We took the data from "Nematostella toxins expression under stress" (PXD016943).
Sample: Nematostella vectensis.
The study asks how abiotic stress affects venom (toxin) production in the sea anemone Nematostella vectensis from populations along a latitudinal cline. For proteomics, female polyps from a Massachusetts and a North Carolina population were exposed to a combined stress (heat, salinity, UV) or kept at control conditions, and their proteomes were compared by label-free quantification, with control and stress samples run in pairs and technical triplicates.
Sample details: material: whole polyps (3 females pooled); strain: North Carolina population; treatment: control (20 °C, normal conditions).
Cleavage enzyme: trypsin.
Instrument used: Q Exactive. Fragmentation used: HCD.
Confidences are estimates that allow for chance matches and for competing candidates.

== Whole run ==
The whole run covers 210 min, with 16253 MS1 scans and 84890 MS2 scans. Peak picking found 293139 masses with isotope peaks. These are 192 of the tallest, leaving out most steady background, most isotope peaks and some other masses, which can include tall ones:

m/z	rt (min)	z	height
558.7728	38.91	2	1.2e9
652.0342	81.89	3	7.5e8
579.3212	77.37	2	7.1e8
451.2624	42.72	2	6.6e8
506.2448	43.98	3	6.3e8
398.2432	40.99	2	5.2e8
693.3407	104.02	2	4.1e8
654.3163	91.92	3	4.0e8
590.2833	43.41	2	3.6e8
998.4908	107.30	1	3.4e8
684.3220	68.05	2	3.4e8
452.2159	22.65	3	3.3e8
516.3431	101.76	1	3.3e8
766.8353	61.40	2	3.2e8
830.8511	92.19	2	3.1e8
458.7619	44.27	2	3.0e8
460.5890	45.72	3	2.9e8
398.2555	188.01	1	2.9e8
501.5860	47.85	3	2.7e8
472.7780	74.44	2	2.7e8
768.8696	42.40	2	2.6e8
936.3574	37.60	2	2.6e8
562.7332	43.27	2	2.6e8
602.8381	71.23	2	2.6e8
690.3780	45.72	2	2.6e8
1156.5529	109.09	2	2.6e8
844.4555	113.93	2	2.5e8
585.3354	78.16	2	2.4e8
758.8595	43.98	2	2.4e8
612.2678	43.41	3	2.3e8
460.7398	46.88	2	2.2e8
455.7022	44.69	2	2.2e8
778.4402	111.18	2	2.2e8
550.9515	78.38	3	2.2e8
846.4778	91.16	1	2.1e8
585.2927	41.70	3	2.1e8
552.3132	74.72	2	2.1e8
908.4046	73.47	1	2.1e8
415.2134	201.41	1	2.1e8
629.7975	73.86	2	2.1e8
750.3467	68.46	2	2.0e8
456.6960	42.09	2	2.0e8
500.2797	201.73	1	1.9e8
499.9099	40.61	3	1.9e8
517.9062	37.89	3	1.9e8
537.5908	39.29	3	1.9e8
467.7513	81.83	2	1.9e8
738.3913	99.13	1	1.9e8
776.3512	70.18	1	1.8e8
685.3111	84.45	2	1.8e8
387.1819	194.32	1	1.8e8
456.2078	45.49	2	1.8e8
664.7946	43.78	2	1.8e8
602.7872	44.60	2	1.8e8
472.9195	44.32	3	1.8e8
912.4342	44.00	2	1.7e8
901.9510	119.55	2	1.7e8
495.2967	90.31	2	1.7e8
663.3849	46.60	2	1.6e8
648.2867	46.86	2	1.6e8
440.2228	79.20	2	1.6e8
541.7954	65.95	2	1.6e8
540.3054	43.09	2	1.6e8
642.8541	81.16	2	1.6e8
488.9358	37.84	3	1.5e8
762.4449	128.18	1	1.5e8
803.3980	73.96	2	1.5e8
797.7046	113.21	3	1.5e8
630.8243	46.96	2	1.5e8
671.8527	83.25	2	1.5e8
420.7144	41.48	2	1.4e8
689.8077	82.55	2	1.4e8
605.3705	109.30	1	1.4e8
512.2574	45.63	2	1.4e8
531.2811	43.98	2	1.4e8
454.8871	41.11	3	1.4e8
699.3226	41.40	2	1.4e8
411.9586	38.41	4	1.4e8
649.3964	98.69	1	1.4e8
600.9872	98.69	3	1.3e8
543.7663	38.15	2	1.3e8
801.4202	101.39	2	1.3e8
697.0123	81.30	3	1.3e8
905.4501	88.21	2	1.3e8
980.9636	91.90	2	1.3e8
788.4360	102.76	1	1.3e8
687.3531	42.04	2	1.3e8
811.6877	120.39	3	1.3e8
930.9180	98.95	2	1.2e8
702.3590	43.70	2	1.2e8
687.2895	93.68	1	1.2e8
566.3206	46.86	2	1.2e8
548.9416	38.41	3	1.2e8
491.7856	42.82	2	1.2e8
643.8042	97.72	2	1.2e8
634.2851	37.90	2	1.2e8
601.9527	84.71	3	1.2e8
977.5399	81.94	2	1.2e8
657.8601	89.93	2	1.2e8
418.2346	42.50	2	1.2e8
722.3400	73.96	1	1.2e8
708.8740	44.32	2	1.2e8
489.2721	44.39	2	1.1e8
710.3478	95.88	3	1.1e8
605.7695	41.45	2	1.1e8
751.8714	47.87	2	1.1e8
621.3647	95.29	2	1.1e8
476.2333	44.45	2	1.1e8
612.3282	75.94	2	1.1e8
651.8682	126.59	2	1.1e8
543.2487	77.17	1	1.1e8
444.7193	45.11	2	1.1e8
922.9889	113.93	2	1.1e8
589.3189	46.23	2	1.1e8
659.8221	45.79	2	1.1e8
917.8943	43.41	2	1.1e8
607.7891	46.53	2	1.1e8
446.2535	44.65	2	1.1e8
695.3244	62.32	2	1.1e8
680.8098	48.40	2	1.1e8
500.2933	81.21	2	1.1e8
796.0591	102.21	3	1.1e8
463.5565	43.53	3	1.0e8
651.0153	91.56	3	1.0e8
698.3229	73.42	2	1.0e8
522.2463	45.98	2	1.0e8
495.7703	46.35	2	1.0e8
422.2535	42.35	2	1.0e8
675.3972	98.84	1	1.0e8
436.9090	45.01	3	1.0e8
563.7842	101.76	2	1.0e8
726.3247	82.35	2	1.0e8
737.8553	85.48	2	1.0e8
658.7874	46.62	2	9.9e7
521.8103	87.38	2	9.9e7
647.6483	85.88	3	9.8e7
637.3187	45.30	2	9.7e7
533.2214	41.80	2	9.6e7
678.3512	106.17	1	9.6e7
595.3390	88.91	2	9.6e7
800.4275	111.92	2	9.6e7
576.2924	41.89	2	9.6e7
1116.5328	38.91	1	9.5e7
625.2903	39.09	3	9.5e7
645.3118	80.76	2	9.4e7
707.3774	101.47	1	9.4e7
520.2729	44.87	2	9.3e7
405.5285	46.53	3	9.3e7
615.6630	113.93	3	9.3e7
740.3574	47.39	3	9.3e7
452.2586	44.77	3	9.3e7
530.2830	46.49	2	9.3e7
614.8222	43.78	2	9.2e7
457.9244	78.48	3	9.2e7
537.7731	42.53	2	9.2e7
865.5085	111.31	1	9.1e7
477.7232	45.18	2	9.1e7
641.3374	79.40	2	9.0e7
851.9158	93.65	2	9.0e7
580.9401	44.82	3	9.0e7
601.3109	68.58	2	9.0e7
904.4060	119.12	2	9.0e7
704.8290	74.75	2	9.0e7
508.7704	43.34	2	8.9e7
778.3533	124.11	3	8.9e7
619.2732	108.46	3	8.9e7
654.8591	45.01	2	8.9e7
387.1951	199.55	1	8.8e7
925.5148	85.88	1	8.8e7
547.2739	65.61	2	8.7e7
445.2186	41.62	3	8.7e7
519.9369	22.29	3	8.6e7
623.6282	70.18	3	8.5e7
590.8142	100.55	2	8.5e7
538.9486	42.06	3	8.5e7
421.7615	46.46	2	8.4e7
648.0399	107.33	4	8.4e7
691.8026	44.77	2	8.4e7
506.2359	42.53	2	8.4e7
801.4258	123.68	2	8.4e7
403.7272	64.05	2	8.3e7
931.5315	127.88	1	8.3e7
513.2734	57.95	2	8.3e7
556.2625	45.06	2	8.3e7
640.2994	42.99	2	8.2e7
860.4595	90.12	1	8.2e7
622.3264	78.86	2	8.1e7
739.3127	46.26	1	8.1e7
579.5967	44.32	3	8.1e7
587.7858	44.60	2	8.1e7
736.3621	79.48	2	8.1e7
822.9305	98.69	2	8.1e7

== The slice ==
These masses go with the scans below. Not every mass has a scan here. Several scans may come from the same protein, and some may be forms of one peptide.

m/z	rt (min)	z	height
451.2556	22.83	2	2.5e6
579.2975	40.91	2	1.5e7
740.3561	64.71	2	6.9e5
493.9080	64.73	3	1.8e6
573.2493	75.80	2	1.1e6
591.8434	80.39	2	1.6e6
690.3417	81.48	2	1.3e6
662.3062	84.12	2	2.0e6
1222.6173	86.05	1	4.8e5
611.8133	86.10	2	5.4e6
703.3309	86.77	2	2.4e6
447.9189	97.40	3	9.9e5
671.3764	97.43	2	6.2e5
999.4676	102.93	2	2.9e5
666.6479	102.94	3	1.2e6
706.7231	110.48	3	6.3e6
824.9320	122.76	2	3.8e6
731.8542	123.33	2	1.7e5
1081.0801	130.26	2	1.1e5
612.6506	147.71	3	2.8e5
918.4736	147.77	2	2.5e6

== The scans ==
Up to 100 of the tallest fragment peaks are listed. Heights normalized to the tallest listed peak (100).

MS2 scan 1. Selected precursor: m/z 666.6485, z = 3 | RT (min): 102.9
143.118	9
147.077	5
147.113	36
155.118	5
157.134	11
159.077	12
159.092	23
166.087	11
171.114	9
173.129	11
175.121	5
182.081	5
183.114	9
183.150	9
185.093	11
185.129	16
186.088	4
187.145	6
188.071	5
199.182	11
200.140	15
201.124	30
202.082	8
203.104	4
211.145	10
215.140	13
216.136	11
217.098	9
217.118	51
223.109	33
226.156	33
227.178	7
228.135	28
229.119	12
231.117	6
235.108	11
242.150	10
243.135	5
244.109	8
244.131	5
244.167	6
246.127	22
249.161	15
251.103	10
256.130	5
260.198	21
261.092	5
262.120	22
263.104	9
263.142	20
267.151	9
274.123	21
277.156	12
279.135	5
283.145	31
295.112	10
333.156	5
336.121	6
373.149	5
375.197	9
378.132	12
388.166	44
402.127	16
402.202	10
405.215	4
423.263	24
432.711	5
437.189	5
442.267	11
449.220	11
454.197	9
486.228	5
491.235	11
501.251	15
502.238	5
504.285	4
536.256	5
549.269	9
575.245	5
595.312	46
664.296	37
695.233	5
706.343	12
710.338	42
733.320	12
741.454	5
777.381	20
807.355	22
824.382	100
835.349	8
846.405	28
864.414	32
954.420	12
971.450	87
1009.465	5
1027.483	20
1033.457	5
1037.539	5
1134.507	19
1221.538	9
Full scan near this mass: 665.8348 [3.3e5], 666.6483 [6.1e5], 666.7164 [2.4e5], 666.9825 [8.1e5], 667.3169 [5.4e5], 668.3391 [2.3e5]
Peak labels: 147.11 y1; 260.20 y2; 423.26 y3; 595.31 y5; 710.34 y6; 824.38 y7; 971.45 y8; 486.23 y8 2+; 1134.51 y9; 1221.54 y10; 159.08 b2; 402.20 b4; 549.27 b5; 664.30 b6; 777.38 b7; 864.41 b8; 432.71 b8 2+; 1027.48 b9; 807.36 y7-NH3; 954.42 y8-NH3; 846.41 b8-H2O; 1009.47 b9-H2O; 336.12 GDY internal; 378.13 DFD internal; 402.13 NDGD internal
Peptide candidates: {"ASKDFDLSYFNDGDYIK": 0.99}
Source protein: Alpha-1,4 glucan phosphorylase (NEMVEDRAFT_v1g246875, A7SR65)

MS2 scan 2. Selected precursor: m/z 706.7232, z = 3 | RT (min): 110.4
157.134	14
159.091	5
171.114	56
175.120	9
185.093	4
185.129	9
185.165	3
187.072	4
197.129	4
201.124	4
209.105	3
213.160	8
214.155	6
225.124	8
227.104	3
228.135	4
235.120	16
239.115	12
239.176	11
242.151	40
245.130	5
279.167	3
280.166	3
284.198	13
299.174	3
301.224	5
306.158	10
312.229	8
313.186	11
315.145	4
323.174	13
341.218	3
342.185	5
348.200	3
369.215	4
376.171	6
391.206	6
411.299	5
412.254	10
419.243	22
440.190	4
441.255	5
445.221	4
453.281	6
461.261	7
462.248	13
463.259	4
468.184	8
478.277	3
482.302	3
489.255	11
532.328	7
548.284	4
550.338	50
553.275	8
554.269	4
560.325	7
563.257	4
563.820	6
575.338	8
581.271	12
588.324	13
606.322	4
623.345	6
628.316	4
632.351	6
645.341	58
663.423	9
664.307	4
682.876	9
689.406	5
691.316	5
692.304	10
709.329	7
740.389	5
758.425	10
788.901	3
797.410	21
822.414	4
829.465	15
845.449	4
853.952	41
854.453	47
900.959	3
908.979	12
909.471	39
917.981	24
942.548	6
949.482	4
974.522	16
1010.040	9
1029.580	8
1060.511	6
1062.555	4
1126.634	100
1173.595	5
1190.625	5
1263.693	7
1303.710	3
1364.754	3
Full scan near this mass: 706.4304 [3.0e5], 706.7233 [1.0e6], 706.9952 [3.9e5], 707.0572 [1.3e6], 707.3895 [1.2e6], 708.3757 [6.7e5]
Peak labels: 175.12 y1; 306.16 y2; 419.24 y3; 548.28 y4; 645.34 y5; 323.17 y5 2+; 758.43 y6; 829.47 y7; 942.55 y8; 1029.58 y9; 1126.63 y10; 563.82 y10 2+; 1263.69 y11; 632.35 y11 2+; 682.88 y12 2+; 740.39 y13 2+; 797.41 y14 2+; 853.95 y15 2+; 917.98 y16 2+; 974.52 y17 2+; 1010.04 y18 2+; 171.11 b2; 284.20 b3; 412.25 b4; 628.32 y5-NH3; 463.26 y8-NH3 2+; 623.35 y11-H2O 2+; 788.90 y14-NH3 2+; 908.98 y16-H2O 2+; 909.47 y16-NH3 2+; 157.13 AI-CO internal; 185.09 PS internal; 185.13 AI internal; 201.12 SL internal; 214.16 IQ-CO internal; 227.10 PE internal; 228.14 LN internal; 235.12 HP internal; 239.12 TH internal; 242.15 IQ internal; 313.19 AIQ internal; 369.22 PSLA internal; 468.18 NDTH internal; 482.30 PSLAI internal; 854.45 y15 2+ iso1
Peptide candidates: {"VAIQLNDTHPSLAIPELMR": 0.99}
Source protein: Alpha-1,4 glucan phosphorylase (NEMVEDRAFT_v1g246875, A7SR65)

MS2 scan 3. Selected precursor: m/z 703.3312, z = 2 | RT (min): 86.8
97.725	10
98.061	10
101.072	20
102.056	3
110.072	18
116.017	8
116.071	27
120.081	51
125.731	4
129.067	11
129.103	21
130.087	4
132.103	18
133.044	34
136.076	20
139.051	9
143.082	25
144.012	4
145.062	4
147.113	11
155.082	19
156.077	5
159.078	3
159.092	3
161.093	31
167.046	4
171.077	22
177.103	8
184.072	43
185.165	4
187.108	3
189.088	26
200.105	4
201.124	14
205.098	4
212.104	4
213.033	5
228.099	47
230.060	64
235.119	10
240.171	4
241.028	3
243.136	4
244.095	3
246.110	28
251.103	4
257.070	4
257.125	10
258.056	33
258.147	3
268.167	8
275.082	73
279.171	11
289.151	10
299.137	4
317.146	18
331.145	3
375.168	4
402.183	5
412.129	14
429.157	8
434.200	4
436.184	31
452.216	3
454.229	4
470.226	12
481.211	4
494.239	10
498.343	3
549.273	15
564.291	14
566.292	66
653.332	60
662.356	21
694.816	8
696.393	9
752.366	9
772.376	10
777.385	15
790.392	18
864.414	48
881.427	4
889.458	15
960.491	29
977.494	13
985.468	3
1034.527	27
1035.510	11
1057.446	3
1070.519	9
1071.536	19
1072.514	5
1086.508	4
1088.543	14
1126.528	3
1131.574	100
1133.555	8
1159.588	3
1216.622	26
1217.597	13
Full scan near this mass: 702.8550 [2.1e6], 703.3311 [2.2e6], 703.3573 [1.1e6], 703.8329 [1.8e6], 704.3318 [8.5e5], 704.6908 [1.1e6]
Peak labels: 147.11 y1; 436.18 y3; 549.27 y4; 662.36 y5; 777.39 y6; 864.41 y7; 977.49 y8; 1034.53 y9; 1131.57 y10; 566.29 y10 2+; 275.08 b2; 429.16 b4; 129.10 y1-H2O; 130.09 y1-NH3; 258.15 y2-H2O; 257.07 b2-H2O; 258.06 b2-NH3; 412.13 b4-NH3; 133.04 a1; 694.82 precursor-NH3 2+; 268.17 PGL internal; 470.23 PGLSD internal; 102.06 immonium E
Peptide candidates: {"C(+57.02)NPGLSDLIC(+57.02)EK": 0.99}
Source protein: Alpha-1,4 glucan phosphorylase (NEMVEDRAFT_v1g246875, A7SR65)

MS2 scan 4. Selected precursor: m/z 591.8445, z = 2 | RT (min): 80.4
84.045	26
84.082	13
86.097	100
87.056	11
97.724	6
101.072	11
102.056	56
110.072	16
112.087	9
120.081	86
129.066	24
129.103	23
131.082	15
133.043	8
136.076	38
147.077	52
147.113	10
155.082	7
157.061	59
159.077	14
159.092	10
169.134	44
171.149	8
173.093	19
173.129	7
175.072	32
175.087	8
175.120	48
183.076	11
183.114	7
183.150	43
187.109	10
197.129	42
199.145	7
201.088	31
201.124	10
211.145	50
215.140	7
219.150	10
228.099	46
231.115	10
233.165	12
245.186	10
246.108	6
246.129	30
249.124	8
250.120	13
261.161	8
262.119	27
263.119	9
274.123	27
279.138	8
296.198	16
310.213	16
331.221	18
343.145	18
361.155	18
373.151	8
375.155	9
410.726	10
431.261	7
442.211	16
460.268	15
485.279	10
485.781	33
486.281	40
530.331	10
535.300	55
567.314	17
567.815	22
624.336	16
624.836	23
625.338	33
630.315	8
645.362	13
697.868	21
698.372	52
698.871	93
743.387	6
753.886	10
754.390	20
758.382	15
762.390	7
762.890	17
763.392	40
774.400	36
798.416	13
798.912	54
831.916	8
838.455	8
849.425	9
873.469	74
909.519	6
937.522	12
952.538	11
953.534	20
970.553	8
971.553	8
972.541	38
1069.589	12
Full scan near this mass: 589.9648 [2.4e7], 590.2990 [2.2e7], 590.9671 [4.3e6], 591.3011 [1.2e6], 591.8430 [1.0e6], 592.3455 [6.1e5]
Peak labels: 147.11 y1; 431.26 y4; 530.33 y5; 645.36 y6; 774.40 y7; 873.47 y8; 972.54 y9; 1069.59 y10; 535.30 y10 2+; 211.15 b2; 310.21 b3; 129.10 y1-H2O; 183.15 a2; 296.20 PVV internal; 84.05 immonium E-H2O; 84.08 immonium K-NH3; 86.10 immonium L/I; 87.06 immonium N; 102.06 immonium E
Peptide candidates: {"LPVVEDVNGIK": 0.99}
Source protein: Alpha-1,4 glucan phosphorylase (NEMVEDRAFT_v1g246875, A7SR65)

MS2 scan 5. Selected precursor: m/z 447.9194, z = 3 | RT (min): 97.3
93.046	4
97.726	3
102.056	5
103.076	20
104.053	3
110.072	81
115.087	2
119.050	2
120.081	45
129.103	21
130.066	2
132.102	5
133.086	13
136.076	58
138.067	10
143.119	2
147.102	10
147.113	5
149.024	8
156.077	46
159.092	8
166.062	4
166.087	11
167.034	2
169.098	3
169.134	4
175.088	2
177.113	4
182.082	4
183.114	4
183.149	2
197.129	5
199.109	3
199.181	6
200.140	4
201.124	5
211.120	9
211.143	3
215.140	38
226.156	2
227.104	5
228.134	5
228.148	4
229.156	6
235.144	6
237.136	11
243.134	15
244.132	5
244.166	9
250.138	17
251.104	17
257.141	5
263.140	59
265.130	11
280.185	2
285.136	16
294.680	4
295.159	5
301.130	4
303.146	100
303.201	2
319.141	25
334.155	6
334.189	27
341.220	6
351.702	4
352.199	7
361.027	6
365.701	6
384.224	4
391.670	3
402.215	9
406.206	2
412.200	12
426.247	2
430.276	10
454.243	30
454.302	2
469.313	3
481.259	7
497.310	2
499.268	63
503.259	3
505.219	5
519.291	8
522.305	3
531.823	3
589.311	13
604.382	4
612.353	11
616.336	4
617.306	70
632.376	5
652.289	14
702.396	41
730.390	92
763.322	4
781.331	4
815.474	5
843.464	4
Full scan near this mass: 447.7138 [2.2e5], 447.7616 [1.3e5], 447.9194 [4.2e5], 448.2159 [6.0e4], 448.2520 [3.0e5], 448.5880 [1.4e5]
Peak labels: 166.09 y1; 303.15 y2; 402.22 y3; 499.27 y4; 250.14 y4 2+; 612.35 y5; 228.15 b2; 454.24 b4; 617.31 b5; 730.39 b6; 365.70 b6 2+; 285.14 y2-H2O; 481.26 y4-H2O; 211.12 b2-NH3; 426.25 a4; 589.31 a5; 702.40 a6; 169.13 PV-CO internal; 183.15 IP-CO internal; 197.13 PV internal; 199.11 PE-CO internal; 211.14 IP internal; 227.10 PE internal; 237.14 VH internal; 334.19 PVH internal; 616.34 PEYLI internal; 102.06 immonium E; 110.07 immonium H; 120.08 immonium F; 136.08 immonium Y
Peptide candidates: {"ARPEYLIPVHF": 0.99}
Source protein: Alpha-1,4 glucan phosphorylase (NEMVEDRAFT_v1g246875, A7SR65)

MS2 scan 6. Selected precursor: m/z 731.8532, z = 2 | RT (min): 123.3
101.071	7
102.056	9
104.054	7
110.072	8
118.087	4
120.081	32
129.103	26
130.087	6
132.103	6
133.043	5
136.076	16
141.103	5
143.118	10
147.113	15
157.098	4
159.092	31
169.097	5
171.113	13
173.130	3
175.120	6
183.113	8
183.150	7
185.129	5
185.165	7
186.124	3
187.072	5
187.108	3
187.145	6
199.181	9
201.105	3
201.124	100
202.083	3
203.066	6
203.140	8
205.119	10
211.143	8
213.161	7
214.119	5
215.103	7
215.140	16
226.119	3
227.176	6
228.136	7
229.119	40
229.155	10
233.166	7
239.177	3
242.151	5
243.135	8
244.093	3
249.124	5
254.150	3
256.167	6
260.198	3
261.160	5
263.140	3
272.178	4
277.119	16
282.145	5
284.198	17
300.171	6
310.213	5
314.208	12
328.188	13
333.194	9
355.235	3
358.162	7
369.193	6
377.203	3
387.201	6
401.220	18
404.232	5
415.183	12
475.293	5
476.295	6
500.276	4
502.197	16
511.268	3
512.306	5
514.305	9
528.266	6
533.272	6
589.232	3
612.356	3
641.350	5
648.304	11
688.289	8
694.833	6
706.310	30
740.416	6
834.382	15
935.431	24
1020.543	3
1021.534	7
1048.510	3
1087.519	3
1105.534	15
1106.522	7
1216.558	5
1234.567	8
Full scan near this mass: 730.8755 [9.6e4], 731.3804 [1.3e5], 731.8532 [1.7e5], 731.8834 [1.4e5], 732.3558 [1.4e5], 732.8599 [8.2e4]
Peak labels: 147.11 y1; 333.19 y2; 404.23 y3; 533.27 y4; 648.30 y5; 834.38 y6; 935.43 y7; 1048.51 y8; 1105.53 y9; 1234.57 y10; 229.12 b2; 358.16 b3; 415.18 b4; 528.27 b5; 129.10 y1-H2O; 130.09 y1-NH3; 387.20 y3-NH3; 1087.52 y9-H2O; 1216.56 y10-H2O; 201.12 a2; 500.28 a5; 401.22 LTW internal; 502.20 WDEA internal; 102.06 immonium E; 159.09 immonium W
Peptide candidates: {"DLEGLTWDEAWK": 0.99}
Source protein: Alpha-1,4 glucan phosphorylase (NEMVEDRAFT_v1g246875, A7SR65)

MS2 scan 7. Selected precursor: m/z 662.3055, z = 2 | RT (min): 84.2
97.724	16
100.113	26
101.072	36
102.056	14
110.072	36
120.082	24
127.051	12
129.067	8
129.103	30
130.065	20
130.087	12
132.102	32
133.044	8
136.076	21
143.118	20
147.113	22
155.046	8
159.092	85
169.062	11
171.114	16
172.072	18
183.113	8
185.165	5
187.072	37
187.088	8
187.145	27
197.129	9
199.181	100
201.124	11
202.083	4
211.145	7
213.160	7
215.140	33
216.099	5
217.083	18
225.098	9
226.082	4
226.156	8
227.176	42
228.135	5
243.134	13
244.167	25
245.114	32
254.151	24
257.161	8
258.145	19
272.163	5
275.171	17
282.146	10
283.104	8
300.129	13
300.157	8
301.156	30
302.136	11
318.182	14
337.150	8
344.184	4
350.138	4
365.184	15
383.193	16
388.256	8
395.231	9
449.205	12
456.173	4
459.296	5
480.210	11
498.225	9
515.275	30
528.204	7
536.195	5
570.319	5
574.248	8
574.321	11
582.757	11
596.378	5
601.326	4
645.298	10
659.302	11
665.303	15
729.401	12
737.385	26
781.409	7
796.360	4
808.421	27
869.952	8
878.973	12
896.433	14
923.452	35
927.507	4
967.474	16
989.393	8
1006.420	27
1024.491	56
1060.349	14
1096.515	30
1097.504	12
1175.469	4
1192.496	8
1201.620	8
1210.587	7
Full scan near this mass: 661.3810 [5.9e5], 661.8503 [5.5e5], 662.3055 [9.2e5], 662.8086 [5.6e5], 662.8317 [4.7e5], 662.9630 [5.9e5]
Peak labels: 132.10 y1; 318.18 y2; 659.30 y5; 796.36 y6; 1024.49 y8; 172.07 b2; 300.13 b3; 665.30 b6; 1006.42 b9; 1192.50 b10; 155.05 b2-NH3; 283.10 b3-NH3; 989.39 b9-NH3; 1175.47 b10-NH3; 101.07 immonium Q; 102.06 immonium E; 110.07 immonium H; 159.09 immonium W
Peptide candidates: {"GNQVEHPDEWL": 0.99}
Source protein: Alpha-1,4 glucan phosphorylase (NEMVEDRAFT_v1g246875, A7SR65)

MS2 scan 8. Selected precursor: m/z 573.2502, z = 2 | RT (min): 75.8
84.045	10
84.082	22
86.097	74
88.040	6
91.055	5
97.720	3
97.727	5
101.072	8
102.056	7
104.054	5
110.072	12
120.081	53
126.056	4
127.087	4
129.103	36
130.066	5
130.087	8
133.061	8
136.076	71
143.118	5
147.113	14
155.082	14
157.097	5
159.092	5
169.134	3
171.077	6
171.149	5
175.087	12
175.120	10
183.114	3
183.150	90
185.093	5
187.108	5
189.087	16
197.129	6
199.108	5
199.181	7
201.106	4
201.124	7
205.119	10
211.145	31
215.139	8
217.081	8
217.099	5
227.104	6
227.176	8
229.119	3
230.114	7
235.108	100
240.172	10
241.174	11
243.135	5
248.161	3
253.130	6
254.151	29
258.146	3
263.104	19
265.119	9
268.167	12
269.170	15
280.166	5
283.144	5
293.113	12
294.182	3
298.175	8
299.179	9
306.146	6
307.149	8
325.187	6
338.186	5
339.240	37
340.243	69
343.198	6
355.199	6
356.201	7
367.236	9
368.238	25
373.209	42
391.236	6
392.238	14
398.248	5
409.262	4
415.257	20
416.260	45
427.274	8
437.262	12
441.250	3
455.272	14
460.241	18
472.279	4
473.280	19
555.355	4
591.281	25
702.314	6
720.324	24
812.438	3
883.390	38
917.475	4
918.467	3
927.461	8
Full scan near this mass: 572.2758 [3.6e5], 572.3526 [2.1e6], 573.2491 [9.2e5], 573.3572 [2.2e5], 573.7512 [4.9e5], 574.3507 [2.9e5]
Peak labels: 147.11 y1; 373.21 y3; 460.24 y4; 591.28 y5; 720.32 y6; 883.39 y7; 263.10 b2; 129.10 y1-H2O; 130.09 y1-NH3; 258.15 y2-H2O; 355.20 y3-H2O; 702.31 y6-H2O; 88.04 a1; 235.11 a2; 84.05 immonium E-H2O; 84.08 immonium K-NH3; 102.06 immonium E; 104.05 immonium M; 120.08 immonium F; 136.08 immonium Y
Peptide candidates: {"DFYEMSPEK": 0.99}
Source protein: Alpha-1,4 glucan phosphorylase (NEMVEDRAFT_v1g246875, A7SR65)

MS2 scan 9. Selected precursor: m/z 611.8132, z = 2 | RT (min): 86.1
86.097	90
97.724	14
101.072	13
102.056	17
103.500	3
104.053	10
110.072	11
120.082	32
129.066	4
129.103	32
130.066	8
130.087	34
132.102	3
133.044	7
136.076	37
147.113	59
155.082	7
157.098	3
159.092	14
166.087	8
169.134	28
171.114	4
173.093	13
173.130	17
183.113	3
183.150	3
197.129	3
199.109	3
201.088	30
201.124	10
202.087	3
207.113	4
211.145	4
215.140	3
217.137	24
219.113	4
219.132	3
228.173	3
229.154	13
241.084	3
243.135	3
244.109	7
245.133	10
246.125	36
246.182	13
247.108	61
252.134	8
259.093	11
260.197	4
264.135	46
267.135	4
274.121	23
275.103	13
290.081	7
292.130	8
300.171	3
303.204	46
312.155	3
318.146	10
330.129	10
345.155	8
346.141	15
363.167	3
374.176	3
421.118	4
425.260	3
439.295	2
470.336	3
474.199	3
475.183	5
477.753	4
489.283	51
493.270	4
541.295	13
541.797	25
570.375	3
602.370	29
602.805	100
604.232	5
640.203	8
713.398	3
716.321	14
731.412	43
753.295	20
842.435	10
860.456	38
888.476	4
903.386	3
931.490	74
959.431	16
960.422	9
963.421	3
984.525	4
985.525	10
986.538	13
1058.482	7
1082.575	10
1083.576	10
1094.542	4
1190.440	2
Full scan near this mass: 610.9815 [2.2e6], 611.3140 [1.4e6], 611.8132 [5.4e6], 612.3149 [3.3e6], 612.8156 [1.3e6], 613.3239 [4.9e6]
Peak labels: 147.11 y1; 246.18 y2; 303.20 y3; 489.28 y4; 602.37 y5; 731.41 y6; 860.46 y7; 931.49 y8; 292.13 b2; 363.17 b3; 129.10 y1-H2O; 130.09 y1-NH3; 228.17 y2-H2O; 229.15 y2-NH3; 713.40 y6-H2O; 842.44 y7-H2O; 274.12 b2-H2O; 275.10 b2-NH3; 345.16 b3-H2O; 346.14 b3-NH3; 474.20 b4-H2O; 475.18 b4-NH3; 604.23 b5-NH3; 716.32 b6-H2O; 903.39 b7-NH3; 959.43 b8-H2O; 960.42 b8-NH3; 101.07 a1; 264.14 a2; 602.81 precursor-H2O 2+; 157.10 GV internal; 173.09 AE-CO internal; 201.09 AE internal; 215.14 EI-CO internal; 241.08 EE-H2O internal; 243.14 EI internal; 244.11 WG internal; 259.09 EE internal; 300.17 IW internal; 330.13 AEE internal; 86.10 immonium L/I; 102.06 immonium E; 136.08 immonium Y; 159.09 immonium W
Peptide candidates: {"QYAEEIWGVK": 0.99}
Source protein: a variant or close relative of Alpha-1,4 glucan phosphorylase (NEMVEDRAFT_v1g246875, A7SR65)

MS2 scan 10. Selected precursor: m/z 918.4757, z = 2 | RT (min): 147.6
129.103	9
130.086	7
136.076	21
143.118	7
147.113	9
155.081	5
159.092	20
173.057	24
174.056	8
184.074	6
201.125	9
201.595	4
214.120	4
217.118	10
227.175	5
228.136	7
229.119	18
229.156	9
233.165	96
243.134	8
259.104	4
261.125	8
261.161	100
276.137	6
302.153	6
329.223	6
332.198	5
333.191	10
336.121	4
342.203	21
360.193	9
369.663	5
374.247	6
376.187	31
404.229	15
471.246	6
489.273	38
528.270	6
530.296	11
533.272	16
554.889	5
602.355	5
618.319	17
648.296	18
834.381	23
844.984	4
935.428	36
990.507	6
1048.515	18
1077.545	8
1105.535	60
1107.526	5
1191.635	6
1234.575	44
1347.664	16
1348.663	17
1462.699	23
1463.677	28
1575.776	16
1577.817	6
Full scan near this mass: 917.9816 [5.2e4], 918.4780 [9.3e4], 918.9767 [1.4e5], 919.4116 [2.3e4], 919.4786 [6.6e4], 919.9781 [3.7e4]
Relative to scan 6, this peptide measures about 373.24 Da heavier. Shared peaks include scan 6's y3, y4, y5, y6, y7, y8, y9 and y10. Moved by the same mass: scan 6's b2 to 602.36 (b5 here).
Peak labels: 147.11 y1; 333.19 y2; 404.23 y3; 533.27 y4; 648.30 y5; 834.38 y6; 935.43 y7; 1048.52 y8; 1105.54 y9; 1234.58 y10; 1347.66 y11; 1462.70 y12; 1575.78 y13; 261.16 b2; 374.25 b3; 489.27 b4; 602.36 b5; 129.10 y1-H2O; 130.09 y1-NH3; 233.17 a2; 201.13 LD-CO internal; 229.12 LD internal; 243.13 LE internal; 342.20 LDL internal; 376.19 FLD internal; 471.25 LDLE internal; 159.09 immonium W; 1348.66 y11 iso1
Peptide candidates: {"IFLDLEGLTWDEAWK": 0.99}
Source protein: Alpha-1,4 glucan phosphorylase (NEMVEDRAFT_v1g246875, A7SR65)

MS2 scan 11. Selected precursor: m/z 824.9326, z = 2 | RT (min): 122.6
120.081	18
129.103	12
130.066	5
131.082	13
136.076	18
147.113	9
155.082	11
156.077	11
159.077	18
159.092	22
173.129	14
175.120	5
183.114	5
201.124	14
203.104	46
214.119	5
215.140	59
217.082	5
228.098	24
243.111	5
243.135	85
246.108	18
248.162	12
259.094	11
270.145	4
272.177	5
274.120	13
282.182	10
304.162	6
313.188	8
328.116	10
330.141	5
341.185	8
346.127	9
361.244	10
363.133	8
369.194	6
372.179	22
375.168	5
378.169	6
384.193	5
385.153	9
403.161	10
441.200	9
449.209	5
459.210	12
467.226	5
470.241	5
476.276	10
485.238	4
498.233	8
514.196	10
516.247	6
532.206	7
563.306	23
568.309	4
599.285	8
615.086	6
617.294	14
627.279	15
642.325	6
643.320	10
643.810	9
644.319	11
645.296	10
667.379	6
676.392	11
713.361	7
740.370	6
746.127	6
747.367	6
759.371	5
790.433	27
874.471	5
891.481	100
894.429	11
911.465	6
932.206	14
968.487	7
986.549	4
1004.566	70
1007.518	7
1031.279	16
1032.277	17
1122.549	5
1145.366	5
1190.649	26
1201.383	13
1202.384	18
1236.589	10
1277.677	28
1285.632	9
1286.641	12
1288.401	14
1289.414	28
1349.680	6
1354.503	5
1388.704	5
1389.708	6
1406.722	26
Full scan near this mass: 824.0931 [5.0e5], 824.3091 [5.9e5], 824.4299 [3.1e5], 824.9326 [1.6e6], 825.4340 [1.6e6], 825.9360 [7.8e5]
Peak labels: 147.11 y1; 248.16 y2; 361.24 y3; 476.28 y4; 563.31 y5; 676.39 y6; 790.43 y7; 891.48 y8; 1004.57 y9; 1190.65 y10; 1277.68 y11; 1406.72 y12; 243.14 b2; 372.18 b3; 459.21 b4; 645.30 b5; 129.10 y1-H2O; 986.55 y9-H2O; 1388.70 y12-H2O; 1389.71 y12-NH3; 441.20 b4-H2O; 627.28 b5-H2O; 740.37 b6-H2O; 215.14 a2; 617.29 a5; 173.13 LS-CO internal; 183.11 LS-H2O internal; 201.12 LS internal; 217.08 ES internal; 259.09 EE internal; 274.12 SW internal; 328.12 EES-H2O internal; 346.13 EES internal; 385.15 ESW-H2O internal; 403.16 ESW internal; 516.25 ESWI internal; 532.21 EESW internal; 159.09 immonium W
Peptide candidates: {"IEESWITNLSDLTK": 0.99}
Source protein: Alpha-1,4 glucan phosphorylase (NEMVEDRAFT_v1g246875, A7SR65)

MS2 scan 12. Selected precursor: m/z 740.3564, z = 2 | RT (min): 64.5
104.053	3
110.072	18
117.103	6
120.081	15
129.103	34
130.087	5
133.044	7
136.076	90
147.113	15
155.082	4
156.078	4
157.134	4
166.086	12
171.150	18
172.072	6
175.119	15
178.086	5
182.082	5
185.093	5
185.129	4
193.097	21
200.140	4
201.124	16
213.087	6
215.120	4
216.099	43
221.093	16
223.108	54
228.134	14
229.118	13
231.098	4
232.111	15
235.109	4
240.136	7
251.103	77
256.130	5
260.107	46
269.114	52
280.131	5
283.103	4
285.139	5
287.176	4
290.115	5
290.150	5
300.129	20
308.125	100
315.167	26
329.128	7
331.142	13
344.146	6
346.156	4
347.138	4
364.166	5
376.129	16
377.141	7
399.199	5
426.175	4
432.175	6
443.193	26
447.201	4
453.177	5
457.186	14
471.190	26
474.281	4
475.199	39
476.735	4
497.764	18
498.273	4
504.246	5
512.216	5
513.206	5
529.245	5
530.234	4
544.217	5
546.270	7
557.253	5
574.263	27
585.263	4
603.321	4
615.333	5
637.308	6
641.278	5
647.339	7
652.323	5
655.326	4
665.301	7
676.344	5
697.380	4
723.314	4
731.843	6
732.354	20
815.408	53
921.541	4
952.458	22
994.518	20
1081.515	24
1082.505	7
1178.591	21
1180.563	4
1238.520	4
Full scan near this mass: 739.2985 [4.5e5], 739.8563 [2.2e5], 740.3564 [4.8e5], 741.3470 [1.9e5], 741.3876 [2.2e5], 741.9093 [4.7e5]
Compared with scan 7, this peptide measures about 156.10 Da heavier. The peaks in common include scan 7's b2, b3 and b6. Shifted by that mass: that scan's y2 to 474.28 (y3 here), y5 to 815.41 (y6 here), y6 to 952.46 (y7 here).
Peak labels: 175.12 y1; 474.28 y3; 603.32 y4; 815.41 y6; 952.46 y7; 476.74 y7 2+; 1081.52 y8; 1180.56 y9; 172.07 b2; 300.13 b3; 399.20 b4; 665.30 b6; 283.10 b3-NH3; 637.31 a6; 731.84 precursor-NH3 2+; 110.07 immonium H
Peptide candidates: {"GNQVEHPDEWLR": 0.90}
Source protein: Alpha-1,4 glucan phosphorylase (NEMVEDRAFT_v1g246875, A7SR65)

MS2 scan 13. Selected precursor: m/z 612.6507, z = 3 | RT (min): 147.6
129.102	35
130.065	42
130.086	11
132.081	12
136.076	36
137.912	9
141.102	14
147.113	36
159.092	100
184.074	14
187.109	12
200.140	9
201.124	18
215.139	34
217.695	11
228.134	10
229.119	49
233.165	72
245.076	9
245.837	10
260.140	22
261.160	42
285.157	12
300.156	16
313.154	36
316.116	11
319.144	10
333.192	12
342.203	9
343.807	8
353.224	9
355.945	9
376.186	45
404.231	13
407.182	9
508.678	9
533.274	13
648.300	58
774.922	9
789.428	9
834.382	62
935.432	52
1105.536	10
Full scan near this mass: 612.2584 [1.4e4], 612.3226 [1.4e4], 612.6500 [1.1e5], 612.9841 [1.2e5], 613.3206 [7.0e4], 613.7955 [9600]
The same neutral mass as scan 10, at another charge and at about the same time. The peaks in common include that scan's y1, y2, y3, y4, y5, y6, y7 and y9.
Peak labels: 147.11 y1; 333.19 y2; 404.23 y3; 533.27 y4; 648.30 y5; 834.38 y6; 935.43 y7; 1105.54 y9; 261.16 b2; 129.10 y1-H2O; 130.09 y1-NH3; 233.17 a2; 201.12 LD-CO internal; 215.14 LT internal; 229.12 LD internal; 245.08 DE internal; 300.16 LEG internal; 316.12 DEA internal; 342.20 LDL internal; 376.19 FLD internal; 159.09 immonium W
Peptide candidates: {"IFLDLEGLTWDEAWK": 0.99}
Source protein: Alpha-1,4 glucan phosphorylase (NEMVEDRAFT_v1g246875, A7SR65)

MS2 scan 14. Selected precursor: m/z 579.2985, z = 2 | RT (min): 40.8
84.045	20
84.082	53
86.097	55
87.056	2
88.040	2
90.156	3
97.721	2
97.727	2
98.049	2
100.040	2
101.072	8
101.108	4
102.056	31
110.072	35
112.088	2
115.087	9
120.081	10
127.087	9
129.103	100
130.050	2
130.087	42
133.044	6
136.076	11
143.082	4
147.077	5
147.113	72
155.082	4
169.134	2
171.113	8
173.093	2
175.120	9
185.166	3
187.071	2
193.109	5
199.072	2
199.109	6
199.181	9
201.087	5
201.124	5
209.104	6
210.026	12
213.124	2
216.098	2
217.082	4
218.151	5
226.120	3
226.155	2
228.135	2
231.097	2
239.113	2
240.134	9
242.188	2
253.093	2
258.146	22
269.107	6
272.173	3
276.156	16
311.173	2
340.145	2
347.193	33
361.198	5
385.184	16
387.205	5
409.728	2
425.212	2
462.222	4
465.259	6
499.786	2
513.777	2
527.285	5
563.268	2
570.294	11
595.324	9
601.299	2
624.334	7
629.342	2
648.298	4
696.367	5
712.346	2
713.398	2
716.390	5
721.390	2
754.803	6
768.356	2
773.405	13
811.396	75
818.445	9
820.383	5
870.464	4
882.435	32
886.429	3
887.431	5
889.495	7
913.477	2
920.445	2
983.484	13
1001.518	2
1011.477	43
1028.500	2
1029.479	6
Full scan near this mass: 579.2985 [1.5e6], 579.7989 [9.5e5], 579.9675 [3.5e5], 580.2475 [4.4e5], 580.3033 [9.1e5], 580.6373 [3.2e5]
Peak labels: 147.11 y1; 276.16 y2; 347.19 y3; 462.22 y4; 563.27 y5; 773.41 y7; 387.21 y7 2+; 465.26 y8 2+; 100.04 b1; 385.18 b3; 595.32 b5; 696.37 b6; 811.40 b7; 882.44 b8; 1011.48 b9; 129.10 y1-H2O; 130.09 y1-NH3; 258.15 y2-H2O; 201.09 a2; 983.48 a9; 570.29 precursor-H2O 2+; 187.07 DA internal; 199.07 TD-H2O internal; 217.08 TD internal; 84.05 immonium E-H2O; 84.08 immonium K-NH3; 86.10 immonium L/I; 88.04 immonium D; 101.11 immonium K; 102.06 immonium E; 112.09 immonium R-NH3
Peptide candidates: {"(+42.01)-GERPLTDAEK": 0.99}
Source protein: Alpha-1,4 glucan phosphorylase (NEMVEDRAFT_v1g246875, A7SR65)

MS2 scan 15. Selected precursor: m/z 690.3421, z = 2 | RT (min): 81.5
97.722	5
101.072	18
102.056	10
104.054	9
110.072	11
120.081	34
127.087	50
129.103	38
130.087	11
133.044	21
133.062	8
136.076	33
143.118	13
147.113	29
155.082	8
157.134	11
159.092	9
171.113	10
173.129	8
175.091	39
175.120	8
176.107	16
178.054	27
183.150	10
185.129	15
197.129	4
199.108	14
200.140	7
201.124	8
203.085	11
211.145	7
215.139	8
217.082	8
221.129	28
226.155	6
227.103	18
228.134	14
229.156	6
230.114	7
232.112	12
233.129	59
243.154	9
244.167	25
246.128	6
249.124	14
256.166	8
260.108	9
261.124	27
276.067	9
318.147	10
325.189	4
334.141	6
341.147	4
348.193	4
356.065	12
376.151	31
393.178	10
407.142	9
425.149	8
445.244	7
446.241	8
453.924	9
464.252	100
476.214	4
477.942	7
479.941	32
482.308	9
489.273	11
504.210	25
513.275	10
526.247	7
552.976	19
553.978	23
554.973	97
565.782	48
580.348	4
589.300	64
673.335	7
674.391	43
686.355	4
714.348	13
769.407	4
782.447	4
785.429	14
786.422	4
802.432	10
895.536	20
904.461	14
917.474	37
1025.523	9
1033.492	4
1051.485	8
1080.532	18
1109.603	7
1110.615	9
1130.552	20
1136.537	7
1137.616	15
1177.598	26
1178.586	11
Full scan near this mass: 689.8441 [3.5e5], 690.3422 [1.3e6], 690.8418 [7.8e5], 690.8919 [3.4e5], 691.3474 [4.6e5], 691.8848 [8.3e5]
Peak labels: 147.11 y1; 464.25 y4; 674.39 y6; 917.47 y8; 1080.53 y9; 1177.60 y10; 589.30 y10 2+; 203.09 b2; 129.10 y1-H2O; 130.09 y1-NH3; 446.24 y4-H2O; 175.09 a2; 318.15 PGY internal; 341.15 DQP internal; 376.15 PYD internal; 504.21 PYDQ internal; 714.35 PYDQPI internal; 101.07 immonium Q; 104.05 immonium M; 136.08 immonium Y
Peptide candidates: {"AMPYDQPIPGYK": 0.99}
Source protein: Alpha-1,4 glucan phosphorylase (NEMVEDRAFT_v1g246875, A7SR65)

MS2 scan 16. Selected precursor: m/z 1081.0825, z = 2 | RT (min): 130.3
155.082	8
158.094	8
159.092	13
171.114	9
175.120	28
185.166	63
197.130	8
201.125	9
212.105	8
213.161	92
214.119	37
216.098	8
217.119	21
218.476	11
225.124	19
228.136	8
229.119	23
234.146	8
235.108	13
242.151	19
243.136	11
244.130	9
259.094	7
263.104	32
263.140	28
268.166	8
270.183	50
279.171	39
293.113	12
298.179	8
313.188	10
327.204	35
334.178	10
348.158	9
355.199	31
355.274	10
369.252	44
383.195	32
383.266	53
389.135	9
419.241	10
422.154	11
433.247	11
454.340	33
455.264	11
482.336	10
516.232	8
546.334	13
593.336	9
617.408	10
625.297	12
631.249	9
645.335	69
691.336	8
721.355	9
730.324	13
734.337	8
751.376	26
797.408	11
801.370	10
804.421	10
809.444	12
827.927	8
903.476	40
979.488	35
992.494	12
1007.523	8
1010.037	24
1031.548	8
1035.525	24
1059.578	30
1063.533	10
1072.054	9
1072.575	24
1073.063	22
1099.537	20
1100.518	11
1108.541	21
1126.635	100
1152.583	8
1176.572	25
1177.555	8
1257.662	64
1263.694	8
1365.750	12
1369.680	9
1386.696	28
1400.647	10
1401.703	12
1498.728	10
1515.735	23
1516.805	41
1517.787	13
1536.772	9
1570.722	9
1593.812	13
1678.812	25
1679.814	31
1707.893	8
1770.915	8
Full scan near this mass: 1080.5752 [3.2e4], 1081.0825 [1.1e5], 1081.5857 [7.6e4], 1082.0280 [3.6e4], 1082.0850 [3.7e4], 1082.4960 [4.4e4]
Compared with scan 2, this peptide measures about 43.00 Da heavier. Recurring here: scan 2's y1, y3, y5, y10, y11 and y18 2+. Moved by the same mass: scan 2's b2 to 214.12, b3 to 327.20, b4 to 455.26.
Peak labels: 175.12 y1; 419.24 y3; 645.34 y5; 1126.64 y10; 1263.69 y11; 1593.81 y14; 1010.04 y18 2+; 214.12 b2; 327.20 b3; 455.26 b4; 1035.53 b9; 1516.81 b14; 158.09 y1-NH3; 1386.70 b13-NH3; 1007.52 a9; 1072.58 precursor-NH3 2+; 298.18 PSL internal; 313.19 AIQ internal
Peptide candidates: {"(+43.01)-VAIQLNDTHPSLAIPELMR": 0.75}
Source protein: Alpha-1,4 glucan phosphorylase (NEMVEDRAFT_v1g246875, A7SR65), if the peptide is right

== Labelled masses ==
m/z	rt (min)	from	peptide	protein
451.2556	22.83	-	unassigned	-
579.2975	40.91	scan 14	(+42.01)-GERPLTDAEK	Alpha-1,4 glucan phosphorylase (A7SR65)
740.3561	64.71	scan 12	GNQVEHPDEWLR	Alpha-1,4 glucan phosphorylase (A7SR65)
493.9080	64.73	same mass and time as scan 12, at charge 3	GNQVEHPDEWLR	Alpha-1,4 glucan phosphorylase (A7SR65)
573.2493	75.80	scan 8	DFYEMSPEK	Alpha-1,4 glucan phosphorylase (A7SR65)
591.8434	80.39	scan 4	LPVVEDVNGIK	Alpha-1,4 glucan phosphorylase (A7SR65)
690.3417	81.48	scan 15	AMPYDQPIPGYK	Alpha-1,4 glucan phosphorylase (A7SR65)
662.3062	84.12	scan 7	GNQVEHPDEWL	Alpha-1,4 glucan phosphorylase (A7SR65)
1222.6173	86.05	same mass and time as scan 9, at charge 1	QYAEEIWGVK	a variant or close relative of Alpha-1,4 glucan phosphorylase (A7SR65)
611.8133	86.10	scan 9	QYAEEIWGVK	a variant or close relative of Alpha-1,4 glucan phosphorylase (A7SR65)
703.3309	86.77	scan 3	C(+57.02)NPGLSDLIC(+57.02)EK	Alpha-1,4 glucan phosphorylase (A7SR65)
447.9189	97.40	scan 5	ARPEYLIPVHF	Alpha-1,4 glucan phosphorylase (A7SR65)
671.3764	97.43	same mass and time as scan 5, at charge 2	ARPEYLIPVHF	Alpha-1,4 glucan phosphorylase (A7SR65)
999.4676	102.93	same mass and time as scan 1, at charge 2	ASKDFDLSYFNDGDYIK	Alpha-1,4 glucan phosphorylase (A7SR65)
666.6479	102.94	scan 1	ASKDFDLSYFNDGDYIK	Alpha-1,4 glucan phosphorylase (A7SR65)
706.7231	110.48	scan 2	VAIQLNDTHPSLAIPELMR	Alpha-1,4 glucan phosphorylase (A7SR65)
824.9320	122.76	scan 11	IEESWITNLSDLTK	Alpha-1,4 glucan phosphorylase (A7SR65)
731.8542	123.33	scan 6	DLEGLTWDEAWK	Alpha-1,4 glucan phosphorylase (A7SR65)
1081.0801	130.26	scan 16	(+43.01)-VAIQLNDTHPSLAIPELMR (uncertain)	Alpha-1,4 glucan phosphorylase (A7SR65), if the peptide is right
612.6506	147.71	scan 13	IFLDLEGLTWDEAWK	Alpha-1,4 glucan phosphorylase (A7SR65)
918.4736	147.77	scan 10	IFLDLEGLTWDEAWK	Alpha-1,4 glucan phosphorylase (A7SR65)

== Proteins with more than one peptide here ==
- Scans 1, 2, 3, 4, 5, 6, 7, 8, 9, 10, 11, 12, 13, 14 and 15: 14 peptides of Alpha-1,4 glucan phosphorylase (NEMVEDRAFT_v1g246875, A7SR65) or of its close relatives. Scan 16 may belong here too.